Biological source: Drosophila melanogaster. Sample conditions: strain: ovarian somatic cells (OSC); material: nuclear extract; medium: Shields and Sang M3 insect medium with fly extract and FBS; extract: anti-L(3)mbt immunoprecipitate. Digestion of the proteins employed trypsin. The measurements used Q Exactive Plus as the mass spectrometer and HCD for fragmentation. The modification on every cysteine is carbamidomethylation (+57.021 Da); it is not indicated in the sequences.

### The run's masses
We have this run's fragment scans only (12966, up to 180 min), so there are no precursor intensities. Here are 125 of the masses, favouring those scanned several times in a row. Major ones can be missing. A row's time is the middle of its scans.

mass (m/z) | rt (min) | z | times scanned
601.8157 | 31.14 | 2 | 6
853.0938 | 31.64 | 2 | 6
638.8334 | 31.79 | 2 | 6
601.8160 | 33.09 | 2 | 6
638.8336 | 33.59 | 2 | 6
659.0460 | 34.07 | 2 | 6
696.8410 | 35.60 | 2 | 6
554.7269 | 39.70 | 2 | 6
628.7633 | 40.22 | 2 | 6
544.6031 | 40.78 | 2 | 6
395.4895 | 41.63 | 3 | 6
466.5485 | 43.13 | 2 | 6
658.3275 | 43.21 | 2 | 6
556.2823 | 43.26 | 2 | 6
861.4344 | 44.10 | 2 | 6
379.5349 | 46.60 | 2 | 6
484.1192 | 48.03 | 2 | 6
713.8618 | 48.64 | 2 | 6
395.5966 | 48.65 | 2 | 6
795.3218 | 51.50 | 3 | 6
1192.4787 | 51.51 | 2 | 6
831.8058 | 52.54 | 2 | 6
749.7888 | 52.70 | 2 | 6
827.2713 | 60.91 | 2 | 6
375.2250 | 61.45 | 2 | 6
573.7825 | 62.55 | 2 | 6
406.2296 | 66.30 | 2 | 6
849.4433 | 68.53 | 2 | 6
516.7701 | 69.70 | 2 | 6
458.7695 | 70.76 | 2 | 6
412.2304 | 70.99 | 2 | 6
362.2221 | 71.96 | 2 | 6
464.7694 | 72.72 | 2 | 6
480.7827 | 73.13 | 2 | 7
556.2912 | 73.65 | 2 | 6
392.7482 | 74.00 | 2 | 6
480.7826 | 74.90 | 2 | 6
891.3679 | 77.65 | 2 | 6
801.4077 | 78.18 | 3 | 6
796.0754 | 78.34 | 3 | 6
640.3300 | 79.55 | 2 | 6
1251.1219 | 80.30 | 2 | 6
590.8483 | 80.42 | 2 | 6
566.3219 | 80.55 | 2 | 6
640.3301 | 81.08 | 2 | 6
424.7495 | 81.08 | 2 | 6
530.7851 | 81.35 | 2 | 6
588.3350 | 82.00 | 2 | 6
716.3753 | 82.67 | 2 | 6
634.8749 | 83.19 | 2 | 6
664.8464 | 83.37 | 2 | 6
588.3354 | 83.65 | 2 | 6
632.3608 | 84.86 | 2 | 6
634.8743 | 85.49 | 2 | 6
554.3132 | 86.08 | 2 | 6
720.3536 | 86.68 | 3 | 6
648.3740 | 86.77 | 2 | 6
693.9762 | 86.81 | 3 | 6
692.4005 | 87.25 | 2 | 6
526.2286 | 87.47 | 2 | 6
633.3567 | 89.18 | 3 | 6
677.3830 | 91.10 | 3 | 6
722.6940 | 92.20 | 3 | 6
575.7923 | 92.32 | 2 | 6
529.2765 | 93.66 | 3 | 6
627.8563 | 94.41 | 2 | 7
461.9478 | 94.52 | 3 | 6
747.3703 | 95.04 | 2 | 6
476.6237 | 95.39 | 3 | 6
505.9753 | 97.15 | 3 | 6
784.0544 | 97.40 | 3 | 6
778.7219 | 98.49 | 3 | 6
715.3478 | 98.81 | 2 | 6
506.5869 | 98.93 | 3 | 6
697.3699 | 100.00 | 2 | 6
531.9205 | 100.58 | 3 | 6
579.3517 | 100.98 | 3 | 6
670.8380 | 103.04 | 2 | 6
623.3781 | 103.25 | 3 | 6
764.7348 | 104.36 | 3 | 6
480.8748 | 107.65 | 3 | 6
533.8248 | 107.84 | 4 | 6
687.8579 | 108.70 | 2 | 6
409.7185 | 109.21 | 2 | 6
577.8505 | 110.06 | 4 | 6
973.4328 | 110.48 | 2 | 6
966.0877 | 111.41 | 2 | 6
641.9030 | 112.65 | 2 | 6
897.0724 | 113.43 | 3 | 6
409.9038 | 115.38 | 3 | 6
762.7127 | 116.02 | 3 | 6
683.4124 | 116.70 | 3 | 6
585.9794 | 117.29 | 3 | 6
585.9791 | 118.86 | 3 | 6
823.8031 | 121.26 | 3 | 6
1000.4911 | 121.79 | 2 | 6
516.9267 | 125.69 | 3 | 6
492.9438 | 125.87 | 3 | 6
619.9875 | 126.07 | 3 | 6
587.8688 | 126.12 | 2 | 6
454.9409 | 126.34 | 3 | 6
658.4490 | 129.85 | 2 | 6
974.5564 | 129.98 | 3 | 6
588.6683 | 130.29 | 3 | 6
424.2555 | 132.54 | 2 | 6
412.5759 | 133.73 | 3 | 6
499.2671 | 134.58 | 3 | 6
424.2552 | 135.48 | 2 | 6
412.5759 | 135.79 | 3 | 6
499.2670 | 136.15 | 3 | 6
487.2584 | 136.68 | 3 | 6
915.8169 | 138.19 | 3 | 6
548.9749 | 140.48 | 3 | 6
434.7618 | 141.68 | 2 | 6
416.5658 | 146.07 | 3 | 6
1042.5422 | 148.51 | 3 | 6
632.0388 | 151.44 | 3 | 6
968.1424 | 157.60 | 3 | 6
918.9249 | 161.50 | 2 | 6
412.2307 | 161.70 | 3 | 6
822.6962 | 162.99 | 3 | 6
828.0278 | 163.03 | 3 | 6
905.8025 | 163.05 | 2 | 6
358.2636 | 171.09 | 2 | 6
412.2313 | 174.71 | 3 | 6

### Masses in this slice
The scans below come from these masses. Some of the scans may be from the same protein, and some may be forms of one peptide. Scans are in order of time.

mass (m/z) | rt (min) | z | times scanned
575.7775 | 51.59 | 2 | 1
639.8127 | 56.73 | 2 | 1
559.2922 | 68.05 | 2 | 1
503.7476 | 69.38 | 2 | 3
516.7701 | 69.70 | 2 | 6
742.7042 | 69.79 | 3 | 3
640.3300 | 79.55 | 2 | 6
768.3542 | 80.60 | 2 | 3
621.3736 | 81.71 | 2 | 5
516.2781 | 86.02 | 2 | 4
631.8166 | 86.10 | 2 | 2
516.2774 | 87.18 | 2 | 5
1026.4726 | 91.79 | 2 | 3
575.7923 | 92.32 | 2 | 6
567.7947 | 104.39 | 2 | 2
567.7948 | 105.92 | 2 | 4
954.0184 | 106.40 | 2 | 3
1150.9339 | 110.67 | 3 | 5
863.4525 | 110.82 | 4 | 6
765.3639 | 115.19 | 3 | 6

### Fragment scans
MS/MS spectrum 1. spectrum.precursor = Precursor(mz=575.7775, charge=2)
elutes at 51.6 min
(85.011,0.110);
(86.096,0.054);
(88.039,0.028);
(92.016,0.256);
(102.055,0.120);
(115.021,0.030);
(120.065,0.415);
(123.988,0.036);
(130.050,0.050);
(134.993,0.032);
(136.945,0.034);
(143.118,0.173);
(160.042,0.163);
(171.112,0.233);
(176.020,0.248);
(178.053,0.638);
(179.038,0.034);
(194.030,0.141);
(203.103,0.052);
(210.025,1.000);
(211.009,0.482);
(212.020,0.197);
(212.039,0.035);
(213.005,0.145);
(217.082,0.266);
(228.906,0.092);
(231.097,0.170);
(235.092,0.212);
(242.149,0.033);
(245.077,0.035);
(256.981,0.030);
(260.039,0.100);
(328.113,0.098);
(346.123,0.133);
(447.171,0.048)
Call: VAATETITEDT
Posterior probability: 90%
Lower-ranked matches: -
Ion assignments:
86.096: imm(L/I)
88.039: imm(D)
102.055: y1-18
120.065: y1
143.118: a2
171.112: b2
217.082: y2-18
235.092: y2
242.149: b3
346.123: y3-18
447.171: y4-18

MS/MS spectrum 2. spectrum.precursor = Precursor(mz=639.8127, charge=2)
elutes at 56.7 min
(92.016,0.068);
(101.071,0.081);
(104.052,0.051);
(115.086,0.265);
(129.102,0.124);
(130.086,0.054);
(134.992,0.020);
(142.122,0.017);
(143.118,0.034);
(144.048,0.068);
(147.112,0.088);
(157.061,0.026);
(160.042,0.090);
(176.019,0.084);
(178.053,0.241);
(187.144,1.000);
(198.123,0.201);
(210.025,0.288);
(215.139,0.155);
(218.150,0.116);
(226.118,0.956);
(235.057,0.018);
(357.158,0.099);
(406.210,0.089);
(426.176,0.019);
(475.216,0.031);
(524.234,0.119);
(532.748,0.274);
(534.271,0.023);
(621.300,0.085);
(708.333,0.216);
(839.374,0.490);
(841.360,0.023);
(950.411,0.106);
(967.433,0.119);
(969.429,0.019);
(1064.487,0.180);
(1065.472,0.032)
Call: TIPQMSSQGMAK
Posterior probability: 99%
Lower-ranked matches: -
Ion assignments:
101.071: imm(Q)
104.052: imm(M)
129.102: y1-18
130.086: y1-17
147.112: y1
187.144: a2
198.123: internal PQ-28
215.139: b2
218.150: y2
226.118: internal PQ
357.158: internal PQM
406.210: y4
475.216: y9-18^2
524.234: y10-17^2
532.748: y10^2
534.271: y5
621.300: y6
708.333: y7
839.374: y8
950.411: y9-17
967.433: y9
1064.487: y10

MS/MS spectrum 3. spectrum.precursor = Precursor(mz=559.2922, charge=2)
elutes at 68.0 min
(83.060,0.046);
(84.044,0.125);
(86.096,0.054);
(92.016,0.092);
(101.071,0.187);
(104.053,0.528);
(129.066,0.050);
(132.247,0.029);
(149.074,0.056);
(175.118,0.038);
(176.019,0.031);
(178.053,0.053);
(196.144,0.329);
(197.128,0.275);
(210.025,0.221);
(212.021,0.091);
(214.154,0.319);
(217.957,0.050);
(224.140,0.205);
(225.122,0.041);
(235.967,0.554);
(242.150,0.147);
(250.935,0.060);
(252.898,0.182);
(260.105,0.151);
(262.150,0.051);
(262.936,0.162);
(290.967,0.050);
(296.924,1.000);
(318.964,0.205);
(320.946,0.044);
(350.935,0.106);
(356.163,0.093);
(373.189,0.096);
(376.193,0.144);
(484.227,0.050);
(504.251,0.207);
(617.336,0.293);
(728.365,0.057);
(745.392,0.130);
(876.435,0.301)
Call: QLMQLQNSR
Posterior probability: 99%
Lower-ranked matches: -
Ion assignments:
84.044: imm(Q-17)
86.096: imm(L/I)
101.071: a1
104.053: imm(M)
175.118: y1
214.154: a2
224.140: b2-18
225.122: b2-17
242.150: b2
260.105: internal MQ
262.150: y2
356.163: b3-17
373.189: b3
376.193: y3
504.251: y4
617.336: y5
728.365: y6-17
745.392: y6
876.435: y7

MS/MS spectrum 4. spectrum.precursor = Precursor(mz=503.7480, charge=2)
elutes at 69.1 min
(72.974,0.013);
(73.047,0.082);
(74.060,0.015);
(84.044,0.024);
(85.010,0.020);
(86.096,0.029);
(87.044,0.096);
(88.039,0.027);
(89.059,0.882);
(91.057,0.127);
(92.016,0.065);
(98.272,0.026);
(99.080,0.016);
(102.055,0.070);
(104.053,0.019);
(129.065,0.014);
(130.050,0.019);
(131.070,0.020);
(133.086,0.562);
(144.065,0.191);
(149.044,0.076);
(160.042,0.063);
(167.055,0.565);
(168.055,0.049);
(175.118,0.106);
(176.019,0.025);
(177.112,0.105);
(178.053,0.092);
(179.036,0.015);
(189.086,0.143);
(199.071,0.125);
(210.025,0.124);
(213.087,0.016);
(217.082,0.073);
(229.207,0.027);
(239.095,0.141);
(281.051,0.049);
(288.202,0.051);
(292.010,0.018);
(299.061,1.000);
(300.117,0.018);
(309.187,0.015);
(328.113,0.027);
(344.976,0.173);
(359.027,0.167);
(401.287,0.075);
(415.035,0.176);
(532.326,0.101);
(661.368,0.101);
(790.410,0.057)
Call: DTEEMLIR
Posterior probability: 99%
Lower-ranked matches: -
Ion assignments:
74.060: imm(T)
84.044: imm(E-18)
86.096: imm(L/I)
88.039: a1
102.055: imm(E)
104.053: imm(M)
175.118: y1
189.086: a2
199.071: b2-18
217.082: b2
288.202: y2
328.113: b3-18
401.287: y3
532.326: y4
661.368: y5
790.410: y6

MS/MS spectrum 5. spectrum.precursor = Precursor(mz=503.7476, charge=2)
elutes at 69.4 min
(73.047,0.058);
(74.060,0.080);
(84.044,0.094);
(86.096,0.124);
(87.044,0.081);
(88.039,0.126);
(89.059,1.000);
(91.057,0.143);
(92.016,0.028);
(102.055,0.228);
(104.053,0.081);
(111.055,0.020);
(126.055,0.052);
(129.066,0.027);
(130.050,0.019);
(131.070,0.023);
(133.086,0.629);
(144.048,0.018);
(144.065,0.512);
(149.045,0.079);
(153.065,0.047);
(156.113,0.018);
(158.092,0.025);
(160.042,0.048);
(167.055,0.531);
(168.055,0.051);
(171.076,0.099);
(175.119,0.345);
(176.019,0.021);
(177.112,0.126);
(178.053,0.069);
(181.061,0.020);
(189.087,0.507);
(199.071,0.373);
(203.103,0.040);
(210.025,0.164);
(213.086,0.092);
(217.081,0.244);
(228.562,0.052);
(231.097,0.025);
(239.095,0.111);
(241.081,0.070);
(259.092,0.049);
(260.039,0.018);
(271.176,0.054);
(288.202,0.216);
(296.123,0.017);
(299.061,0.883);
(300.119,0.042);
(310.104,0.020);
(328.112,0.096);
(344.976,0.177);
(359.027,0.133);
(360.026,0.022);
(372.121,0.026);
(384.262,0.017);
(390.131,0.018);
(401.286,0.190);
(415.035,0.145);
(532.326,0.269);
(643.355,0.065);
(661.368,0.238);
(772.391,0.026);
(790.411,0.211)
Same precursor as scan 4 and at about the same time. The peaks in common include that scan's b2, y1, y2, y3, y4, y5 and y6.
Call: DTEEMLIR
Posterior probability: 99%
Lower-ranked matches: -
Ion assignments:
74.060: imm(T)
84.044: imm(E-18)
86.096: imm(L/I)
88.039: a1
102.055: imm(E)
104.053: imm(M)
158.092: y1-17
175.119: y1
189.087: a2
199.071: b2-18
217.081: b2
271.176: y2-17
288.202: y2
328.112: b3-18
372.121: internal EEM-18
384.262: y3-17
390.131: internal EEM
401.286: y3
532.326: y4
643.355: y5-18
661.368: y5
790.411: y6

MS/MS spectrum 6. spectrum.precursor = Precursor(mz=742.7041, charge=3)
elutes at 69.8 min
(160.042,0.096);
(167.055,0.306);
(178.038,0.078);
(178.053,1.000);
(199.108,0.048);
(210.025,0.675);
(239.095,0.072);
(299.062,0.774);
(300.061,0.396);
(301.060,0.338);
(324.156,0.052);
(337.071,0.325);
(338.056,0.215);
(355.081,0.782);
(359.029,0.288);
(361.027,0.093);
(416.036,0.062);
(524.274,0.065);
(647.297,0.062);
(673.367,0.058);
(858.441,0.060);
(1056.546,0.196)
Call: TSDGKGTPPSLEPTNAAANQAAK
Posterior probability: 60%
Lower-ranked matches: -
Ion assignments:
324.156: b7^2
647.297: b7
673.367: y7
858.441: y9
1056.546: y11

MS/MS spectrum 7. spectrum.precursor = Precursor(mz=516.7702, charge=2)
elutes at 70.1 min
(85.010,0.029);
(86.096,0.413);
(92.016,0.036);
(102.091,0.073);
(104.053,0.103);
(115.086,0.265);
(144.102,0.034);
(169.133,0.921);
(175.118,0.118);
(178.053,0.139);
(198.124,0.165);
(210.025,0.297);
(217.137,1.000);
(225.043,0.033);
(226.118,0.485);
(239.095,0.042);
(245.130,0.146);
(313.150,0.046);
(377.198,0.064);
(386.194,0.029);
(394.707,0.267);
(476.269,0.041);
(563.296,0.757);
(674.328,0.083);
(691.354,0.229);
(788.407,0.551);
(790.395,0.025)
Call: IMPQSVMAR
Posterior probability: 99%
Lower-ranked matches: -
Ion assignments:
86.096: imm(L/I)
104.053: imm(M)
175.118: y1
198.124: internal PQ-28
217.137: a2
226.118: internal PQ
245.130: b2
313.150: internal PQS
377.198: y3
386.194: y7-17^2
394.707: y7^2
476.269: y4
563.296: y5
674.328: y6-17
691.354: y6
788.407: y7

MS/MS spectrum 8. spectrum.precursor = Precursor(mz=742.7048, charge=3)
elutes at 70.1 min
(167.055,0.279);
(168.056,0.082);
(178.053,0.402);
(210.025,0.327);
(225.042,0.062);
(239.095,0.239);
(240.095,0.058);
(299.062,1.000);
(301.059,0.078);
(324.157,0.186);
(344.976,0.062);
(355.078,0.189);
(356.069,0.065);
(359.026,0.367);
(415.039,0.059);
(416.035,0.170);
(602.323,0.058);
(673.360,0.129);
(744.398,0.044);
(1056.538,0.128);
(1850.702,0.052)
Call: TSDGKGTPPSLEPTNAAANQAAK
Posterior probability: 60%
Lower-ranked matches: -
Ion assignments:
602.323: y6
673.360: y7
744.398: y8
1056.538: y11

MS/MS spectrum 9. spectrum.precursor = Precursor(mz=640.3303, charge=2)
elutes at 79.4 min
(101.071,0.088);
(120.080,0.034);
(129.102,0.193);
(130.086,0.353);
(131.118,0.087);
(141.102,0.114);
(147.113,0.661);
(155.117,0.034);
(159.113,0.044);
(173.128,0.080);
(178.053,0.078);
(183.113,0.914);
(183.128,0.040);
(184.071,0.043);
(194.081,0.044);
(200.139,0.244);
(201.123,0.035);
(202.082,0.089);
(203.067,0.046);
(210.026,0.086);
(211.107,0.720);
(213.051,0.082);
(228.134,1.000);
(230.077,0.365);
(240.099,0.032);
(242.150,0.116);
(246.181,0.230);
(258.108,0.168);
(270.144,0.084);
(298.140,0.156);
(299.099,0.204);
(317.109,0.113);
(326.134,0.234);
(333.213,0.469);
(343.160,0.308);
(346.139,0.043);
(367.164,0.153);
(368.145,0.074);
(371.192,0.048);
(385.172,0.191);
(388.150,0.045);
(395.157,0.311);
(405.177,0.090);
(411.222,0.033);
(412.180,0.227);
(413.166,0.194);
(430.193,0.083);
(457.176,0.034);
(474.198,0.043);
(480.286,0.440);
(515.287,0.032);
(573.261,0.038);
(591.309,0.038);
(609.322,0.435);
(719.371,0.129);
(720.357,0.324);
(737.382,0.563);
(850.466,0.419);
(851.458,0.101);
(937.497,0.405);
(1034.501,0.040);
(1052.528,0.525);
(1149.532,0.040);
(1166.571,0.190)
Call: LNDSLQEFSVK
Posterior probability: 99%
Lower-ranked matches: -
Ion assignments:
101.071: imm(Q)
120.080: imm(F)
129.102: y1-18
130.086: y1-17
147.113: y1
173.128: internal SL-28
183.113: internal SL-18
200.139: a2
201.123: internal SL
202.082: internal ND-28
203.067: internal DS
211.107: b2-17
228.134: b2
230.077: internal ND
240.099: internal QE-18
242.150: internal LQ
246.181: y2
258.108: internal QE
299.099: internal NDS-18
317.109: internal NDS
326.134: b3-17
333.213: y3
343.160: b3
371.192: internal LQE
405.177: internal QEF
412.180: b4-18
413.166: b4-17
430.193: b4
480.286: y4
591.309: y5-18
609.322: y5
719.371: y6-18
720.357: y6-17
737.382: y6
850.466: y7
937.497: y8
1052.528: y9
1149.532: y10-17
1166.571: y10

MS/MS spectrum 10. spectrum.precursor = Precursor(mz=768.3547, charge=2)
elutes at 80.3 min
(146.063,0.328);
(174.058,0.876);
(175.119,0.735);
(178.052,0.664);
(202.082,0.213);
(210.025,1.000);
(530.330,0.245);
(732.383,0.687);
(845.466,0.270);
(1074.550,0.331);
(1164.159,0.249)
Call: [Acetyl]-MNSSNDLSDELIR
Posterior probability: 99%
Lower-ranked matches: -
Ion assignments:
146.063: a1
174.058: b1
175.119: y1
202.082: internal NS
530.330: y4
732.383: y6
845.466: y7
1074.550: y9

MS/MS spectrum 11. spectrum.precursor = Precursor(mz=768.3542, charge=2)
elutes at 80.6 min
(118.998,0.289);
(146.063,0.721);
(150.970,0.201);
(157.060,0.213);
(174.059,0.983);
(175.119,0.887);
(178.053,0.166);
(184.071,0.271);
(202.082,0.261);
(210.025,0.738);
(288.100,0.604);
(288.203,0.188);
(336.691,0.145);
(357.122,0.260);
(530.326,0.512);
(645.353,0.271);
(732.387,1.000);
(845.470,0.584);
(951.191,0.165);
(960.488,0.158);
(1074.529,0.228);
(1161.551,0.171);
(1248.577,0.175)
The same precursor as scan 10 and at about the same time. Shared peaks include that scan's b1, y1, y4, y6, y7 and y9.
Call: [Acetyl]-MNSSNDLSDELIR
Posterior probability: 99%
Lower-ranked matches: -
Ion assignments:
146.063: a1
174.059: b1
175.119: y1
184.071: internal NS-18
202.082: internal NS
288.100: b2
288.203: y2
357.122: b3-18
530.326: y4
645.353: y5
732.387: y6
845.470: y7
960.488: y8
1074.529: y9
1161.551: y10

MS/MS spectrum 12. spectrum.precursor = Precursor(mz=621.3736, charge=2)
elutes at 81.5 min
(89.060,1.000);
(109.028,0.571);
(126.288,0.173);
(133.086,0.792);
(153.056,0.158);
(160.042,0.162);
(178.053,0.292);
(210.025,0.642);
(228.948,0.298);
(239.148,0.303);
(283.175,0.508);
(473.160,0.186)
Call: GKPKMKAKPEK
Posterior probability: 60%
Lower-ranked matches: -
Ion assignments:
283.175: b3

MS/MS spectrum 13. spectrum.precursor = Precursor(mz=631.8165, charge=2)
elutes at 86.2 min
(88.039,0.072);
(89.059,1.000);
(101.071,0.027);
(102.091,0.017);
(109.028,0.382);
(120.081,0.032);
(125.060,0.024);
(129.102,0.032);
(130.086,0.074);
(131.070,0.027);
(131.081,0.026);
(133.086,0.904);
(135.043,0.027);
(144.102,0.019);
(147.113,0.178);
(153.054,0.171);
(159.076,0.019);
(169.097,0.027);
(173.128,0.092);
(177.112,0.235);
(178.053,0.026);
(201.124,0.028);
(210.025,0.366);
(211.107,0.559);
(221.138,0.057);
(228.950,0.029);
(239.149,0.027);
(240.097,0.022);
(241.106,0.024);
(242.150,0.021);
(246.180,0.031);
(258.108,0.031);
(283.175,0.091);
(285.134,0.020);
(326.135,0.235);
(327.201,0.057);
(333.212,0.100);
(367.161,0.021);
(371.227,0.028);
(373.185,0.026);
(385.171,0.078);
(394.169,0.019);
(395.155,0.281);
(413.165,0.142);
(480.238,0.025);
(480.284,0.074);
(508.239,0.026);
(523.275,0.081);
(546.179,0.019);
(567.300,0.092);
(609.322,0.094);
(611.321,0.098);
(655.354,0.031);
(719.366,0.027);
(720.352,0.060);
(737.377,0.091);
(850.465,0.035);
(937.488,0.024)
Relative to scan 9, the neutral mass is about 17.03 Da lighter. Recurring here: scan 9's y1, y2, y3, y4, y5, y6, y7 and y8. Shifted by that mass: that scan's b2 to 211.107, b3 to 326.135, b4 to 413.165.
Call: LN[Ammonia-loss]DSLQEFSVK
Posterior probability: 75%
Lower-ranked matches: -
Ion assignments:
88.039: imm(D)
101.071: imm(Q)
120.081: imm(F)
129.102: y1-18
130.086: y1-17
147.113: y1
211.107: b2
246.180: y2
326.135: b3
333.212: y3
385.171: a4
395.155: b4-18
413.165: b4
480.284: y4
508.239: b5-18
609.322: y5
719.366: y6-18
720.352: y6-17
737.377: y6
850.465: y7
937.488: y8

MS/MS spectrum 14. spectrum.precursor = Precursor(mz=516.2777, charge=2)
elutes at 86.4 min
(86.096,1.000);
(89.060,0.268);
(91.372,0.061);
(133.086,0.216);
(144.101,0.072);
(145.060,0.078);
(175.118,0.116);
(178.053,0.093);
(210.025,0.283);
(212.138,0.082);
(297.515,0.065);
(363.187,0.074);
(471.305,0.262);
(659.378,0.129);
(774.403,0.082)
Call: GSLDSTPAKR
Posterior probability: 99%
Lower-ranked matches: -
Ion assignments:
86.096: imm(L/I)
145.060: b2
175.118: y1
471.305: y4
659.378: y6
774.403: y7

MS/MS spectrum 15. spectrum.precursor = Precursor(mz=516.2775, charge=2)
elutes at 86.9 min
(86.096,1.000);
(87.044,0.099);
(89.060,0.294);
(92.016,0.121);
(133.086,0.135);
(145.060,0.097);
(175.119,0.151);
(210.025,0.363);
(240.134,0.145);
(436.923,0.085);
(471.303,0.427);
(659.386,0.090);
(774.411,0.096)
Same precursor as scan 14. The peaks in common include that scan's b2, y1, y4, y6 and y7.
Call: GSLDSTPAKR
Posterior probability: 99%
Lower-ranked matches: -
Ion assignments:
86.096: imm(L/I)
145.060: b2
175.119: y1
240.134: b3-18
471.303: y4
659.386: y6
774.411: y7

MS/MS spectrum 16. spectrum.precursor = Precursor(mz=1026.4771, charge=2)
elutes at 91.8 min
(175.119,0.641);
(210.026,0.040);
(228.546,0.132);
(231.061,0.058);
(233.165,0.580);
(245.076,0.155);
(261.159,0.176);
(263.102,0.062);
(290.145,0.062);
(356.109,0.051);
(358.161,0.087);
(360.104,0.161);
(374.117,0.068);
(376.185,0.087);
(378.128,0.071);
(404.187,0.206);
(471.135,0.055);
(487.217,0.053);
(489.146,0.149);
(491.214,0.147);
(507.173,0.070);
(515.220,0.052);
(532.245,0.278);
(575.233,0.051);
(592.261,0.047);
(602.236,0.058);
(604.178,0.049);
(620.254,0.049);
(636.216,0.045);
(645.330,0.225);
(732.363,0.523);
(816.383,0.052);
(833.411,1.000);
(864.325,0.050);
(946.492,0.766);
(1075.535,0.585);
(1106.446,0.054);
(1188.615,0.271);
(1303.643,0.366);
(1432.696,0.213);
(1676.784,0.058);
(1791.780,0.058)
Call: LFDDEEDLEITSLQNDR
Posterior probability: 99%
Lower-ranked matches: -
Ion assignments:
175.119: y1
231.061: internal DD
233.165: a2
245.076: internal DE
261.159: b2
263.102: internal FD
290.145: y2
356.109: internal DEE-18
358.161: internal EDL
360.104: internal DDE
374.117: internal DEE
376.185: b3
378.128: internal FDD
404.187: y3
489.146: internal DDEE
491.214: b4
507.173: internal FDDE
515.220: y4-17
532.245: y4
592.261: a5
620.254: b5
645.330: y5
732.363: y6
816.383: y7-17
833.411: y7
864.325: b7
946.492: y8
1075.535: y9
1106.446: b9
1188.615: y10
1303.643: y11
1432.696: y12
1791.780: y15

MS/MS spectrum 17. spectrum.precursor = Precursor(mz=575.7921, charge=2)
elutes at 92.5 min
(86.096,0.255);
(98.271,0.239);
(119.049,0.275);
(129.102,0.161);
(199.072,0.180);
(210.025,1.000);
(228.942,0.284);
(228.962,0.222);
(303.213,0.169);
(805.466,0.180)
Call: DTEEM[Oxidation]LIRK
Posterior probability: 90%
Lower-ranked matches: -
Ion assignments:
86.096: imm(L/I)
129.102: y1-18
199.072: b2-18
303.213: y2
805.466: y6

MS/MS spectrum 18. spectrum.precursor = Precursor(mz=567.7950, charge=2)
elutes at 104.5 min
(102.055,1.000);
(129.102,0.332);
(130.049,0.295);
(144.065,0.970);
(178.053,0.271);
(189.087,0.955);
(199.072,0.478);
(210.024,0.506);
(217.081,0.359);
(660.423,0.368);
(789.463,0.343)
Against scan 4, the neutral mass is about 128.09 Da heavier. Shared peaks include scan 4's b2. Moved by the same mass: that scan's y4 to 660.423 (y5 here), y5 to 789.463 (y6 here).
Call: DTEEMLIRK
Posterior probability: 90%
Lower-ranked matches: -
Ion assignments:
102.055: imm(E)
129.102: y1-18
189.087: a2
199.072: b2-18
217.081: b2
660.423: y5
789.463: y6

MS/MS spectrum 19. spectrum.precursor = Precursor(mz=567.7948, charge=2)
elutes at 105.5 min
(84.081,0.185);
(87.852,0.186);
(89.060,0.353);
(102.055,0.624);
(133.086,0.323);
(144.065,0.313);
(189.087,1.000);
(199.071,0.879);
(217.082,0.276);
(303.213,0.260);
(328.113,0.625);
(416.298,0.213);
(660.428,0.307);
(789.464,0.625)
Same precursor as scan 18. The peaks in common include that scan's b2, y5 and y6.
Call: DTEEMLIRK
Posterior probability: 99%
Lower-ranked matches: -
Ion assignments:
84.081: imm(K-17)
102.055: imm(E)
189.087: a2
199.071: b2-18
217.082: b2
303.213: y2
328.113: b3-18
416.298: y3
660.428: y5
789.464: y6

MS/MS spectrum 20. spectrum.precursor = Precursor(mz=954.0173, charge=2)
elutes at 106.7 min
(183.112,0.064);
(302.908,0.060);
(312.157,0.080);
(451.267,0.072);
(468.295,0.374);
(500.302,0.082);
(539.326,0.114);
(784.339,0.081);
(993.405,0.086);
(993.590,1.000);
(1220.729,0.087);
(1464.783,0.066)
Call: LSELDENIPLMLAPPVR
Posterior probability: 90%
Lower-ranked matches: -
Ion assignments:
183.112: b2-18
312.157: b3-18
451.267: y4-17
468.295: y4
539.326: y5
784.339: b7-17
993.590: y9
1220.729: y11
1464.783: y13

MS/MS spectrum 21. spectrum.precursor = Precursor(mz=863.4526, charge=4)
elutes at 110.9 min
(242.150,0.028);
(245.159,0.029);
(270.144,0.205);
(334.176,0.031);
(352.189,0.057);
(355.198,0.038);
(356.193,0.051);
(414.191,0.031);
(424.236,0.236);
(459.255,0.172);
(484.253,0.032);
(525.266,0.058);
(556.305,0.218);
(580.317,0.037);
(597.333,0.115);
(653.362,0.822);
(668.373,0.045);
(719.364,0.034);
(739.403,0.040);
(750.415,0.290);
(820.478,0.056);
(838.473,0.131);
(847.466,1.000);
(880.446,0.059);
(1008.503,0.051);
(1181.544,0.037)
Call: GLGQQIAAVKPEPEWLQGDEATVSVPPPPPQSK
Posterior probability: 90%
Lower-ranked matches: -
Ion assignments:
242.150: internal QI
270.144: y5-17^2
355.198: internal KPE
356.193: b4
424.236: y8^2
459.255: y4
484.253: b5
556.305: y5
580.317: b6-17
597.333: b6
653.362: y6
668.373: b7
739.403: b8
750.415: y7
820.478: b9-18
838.473: b9
847.466: y8
1008.503: y19-17^2

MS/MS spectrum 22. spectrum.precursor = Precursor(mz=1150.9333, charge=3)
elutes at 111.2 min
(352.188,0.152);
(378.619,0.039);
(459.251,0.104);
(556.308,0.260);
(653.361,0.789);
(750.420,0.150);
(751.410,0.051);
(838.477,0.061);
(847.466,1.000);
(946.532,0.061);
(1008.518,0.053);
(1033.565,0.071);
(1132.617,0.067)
The same neutral mass as scan 21, at another charge and at about the same time. The peaks in common include scan 21's b9, y4, y5, y6, y7 and y8.
Call: GLGQQIAAVKPEPEWLQGDEATVSVPPPPPQSK
Posterior probability: 90%
Lower-ranked matches: -
Ion assignments:
459.251: y4
556.308: y5
653.361: y6
750.420: y7
838.477: b9
847.466: y8
946.532: y9
1033.565: y10

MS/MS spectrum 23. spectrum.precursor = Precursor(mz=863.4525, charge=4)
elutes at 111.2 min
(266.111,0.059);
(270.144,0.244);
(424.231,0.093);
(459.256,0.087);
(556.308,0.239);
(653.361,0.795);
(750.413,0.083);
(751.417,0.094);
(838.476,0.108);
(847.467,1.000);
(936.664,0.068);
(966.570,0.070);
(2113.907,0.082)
The same precursor as scan 21 and at about the same time. Shared peaks include that scan's b9, y4, y5, y6, y7 and y8.
Call: GLGQQIAAVKPEPEWLQGDEATVSVPPPPPQSK
Posterior probability: 60%
Lower-ranked matches: -
Ion assignments:
270.144: y5-17^2
459.256: y4
556.308: y5
653.361: y6
750.413: y7
838.476: b9
847.467: y8
966.570: b10

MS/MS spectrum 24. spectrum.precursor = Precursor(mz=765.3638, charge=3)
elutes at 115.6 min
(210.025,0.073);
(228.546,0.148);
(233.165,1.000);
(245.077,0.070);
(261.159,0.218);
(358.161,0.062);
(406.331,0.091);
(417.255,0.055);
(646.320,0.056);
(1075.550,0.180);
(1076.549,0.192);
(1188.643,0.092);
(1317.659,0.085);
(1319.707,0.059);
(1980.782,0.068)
Against scan 16, the neutral mass is about 242.13 Da heavier. Recurring here: that scan's b2. Moved by the same mass: that scan's y1 to 417.255 (y3 here), y3 to 646.320 (y5 here), y7 to 1075.550 (y9 here), y8 to 1188.643 (y10 here), y9 to 1317.659 (y11 here).
Call: LFDDEEDLEITSLQNDRNK
Posterior probability: 90%
Lower-ranked matches: -
Ion assignments:
233.165: a2
245.077: internal DE
261.159: b2
358.161: internal EDL
417.255: y3
646.320: y5
1075.550: y9
1076.549: y9 M+1
1188.643: y10
1317.659: y11

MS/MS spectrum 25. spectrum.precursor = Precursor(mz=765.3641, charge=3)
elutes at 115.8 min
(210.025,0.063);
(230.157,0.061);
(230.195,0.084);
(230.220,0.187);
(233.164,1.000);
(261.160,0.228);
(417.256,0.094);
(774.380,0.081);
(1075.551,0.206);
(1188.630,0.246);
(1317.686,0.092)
The same precursor as scan 24 and at about the same time. Shared peaks include scan 24's b2, y3, y9, y10 and y11.
Call: LFDDEEDLEITSLQNDRNK
Posterior probability: 90%
Lower-ranked matches: -
Ion assignments:
233.164: a2
261.160: b2
417.256: y3
774.380: y6
1075.551: y9
1188.630: y10
1317.686: y11

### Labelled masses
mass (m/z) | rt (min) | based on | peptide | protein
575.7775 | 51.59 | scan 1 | VAATETITEDT | Ets97D
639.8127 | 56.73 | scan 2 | TIPQMSSQGMAK | Lint-1
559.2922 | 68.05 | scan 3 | QLMQLQNSR | Lint-1
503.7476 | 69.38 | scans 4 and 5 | DTEEMLIR | Lint-1
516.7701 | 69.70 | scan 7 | IMPQSVMAR | Lint-1
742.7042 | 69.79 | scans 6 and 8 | TSDGKGTPPSLEPTNAAANQAAK (uncertain) | Lint-1, if the peptide is right
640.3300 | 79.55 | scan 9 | LNDSLQEFSVK | Lint-1
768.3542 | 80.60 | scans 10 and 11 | [Acetyl]-MNSSNDLSDELIR | Ets97D
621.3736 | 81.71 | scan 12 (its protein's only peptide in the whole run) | GKPKMKAKPEK (uncertain) | Uncharacterized protein, isoform C (Q9W2Z8), if the peptide is right (rests on one peptide)
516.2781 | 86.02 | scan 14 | GSLDSTPAKR | Lint-1
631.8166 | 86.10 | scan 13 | LN[Ammonia-loss]DSLQEFSVK (uncertain) | Lint-1, if the peptide is right
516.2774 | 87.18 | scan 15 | GSLDSTPAKR | Lint-1
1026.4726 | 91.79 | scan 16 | LFDDEEDLEITSLQNDR | Lint-1
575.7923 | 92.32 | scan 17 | DTEEM[Oxidation]LIRK | Lint-1
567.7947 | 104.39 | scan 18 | DTEEMLIRK | Lint-1
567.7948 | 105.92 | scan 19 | DTEEMLIRK | Lint-1
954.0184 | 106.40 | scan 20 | LSELDENIPLMLAPPVR | Lint-1
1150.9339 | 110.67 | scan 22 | GLGQQIAAVKPEPEWLQGDEATVSVPPPPPQSK | Lint-1
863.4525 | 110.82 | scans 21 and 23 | GLGQQIAAVKPEPEWLQGDEATVSVPPPPPQSK | Lint-1
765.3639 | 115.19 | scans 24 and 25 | LFDDEEDLEITSLQNDRNK | Lint-1

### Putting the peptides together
- Scans 1, 10 and 11: 2 peptides of DNA-binding protein Ets97D (Ets97D, Q04688). These scans cover residues 1-13 and 454-464 of its 464 residues.
- Scans 2, 3, 4, 5, 7, 9, 14, 15, 16, 17, 18, 19, 20, 21, 22, 24 and 25: 11 peptides of L(3)mbt interacting protein 1, isoform A (Lint-1, Q9VZ22). These scans cover residues 88-98, 130-147, 164-213, 219-228, 292-310, 337-348 and 581-589 of its 602 residues. Scans 6, 8, 13 and 23 may belong here too.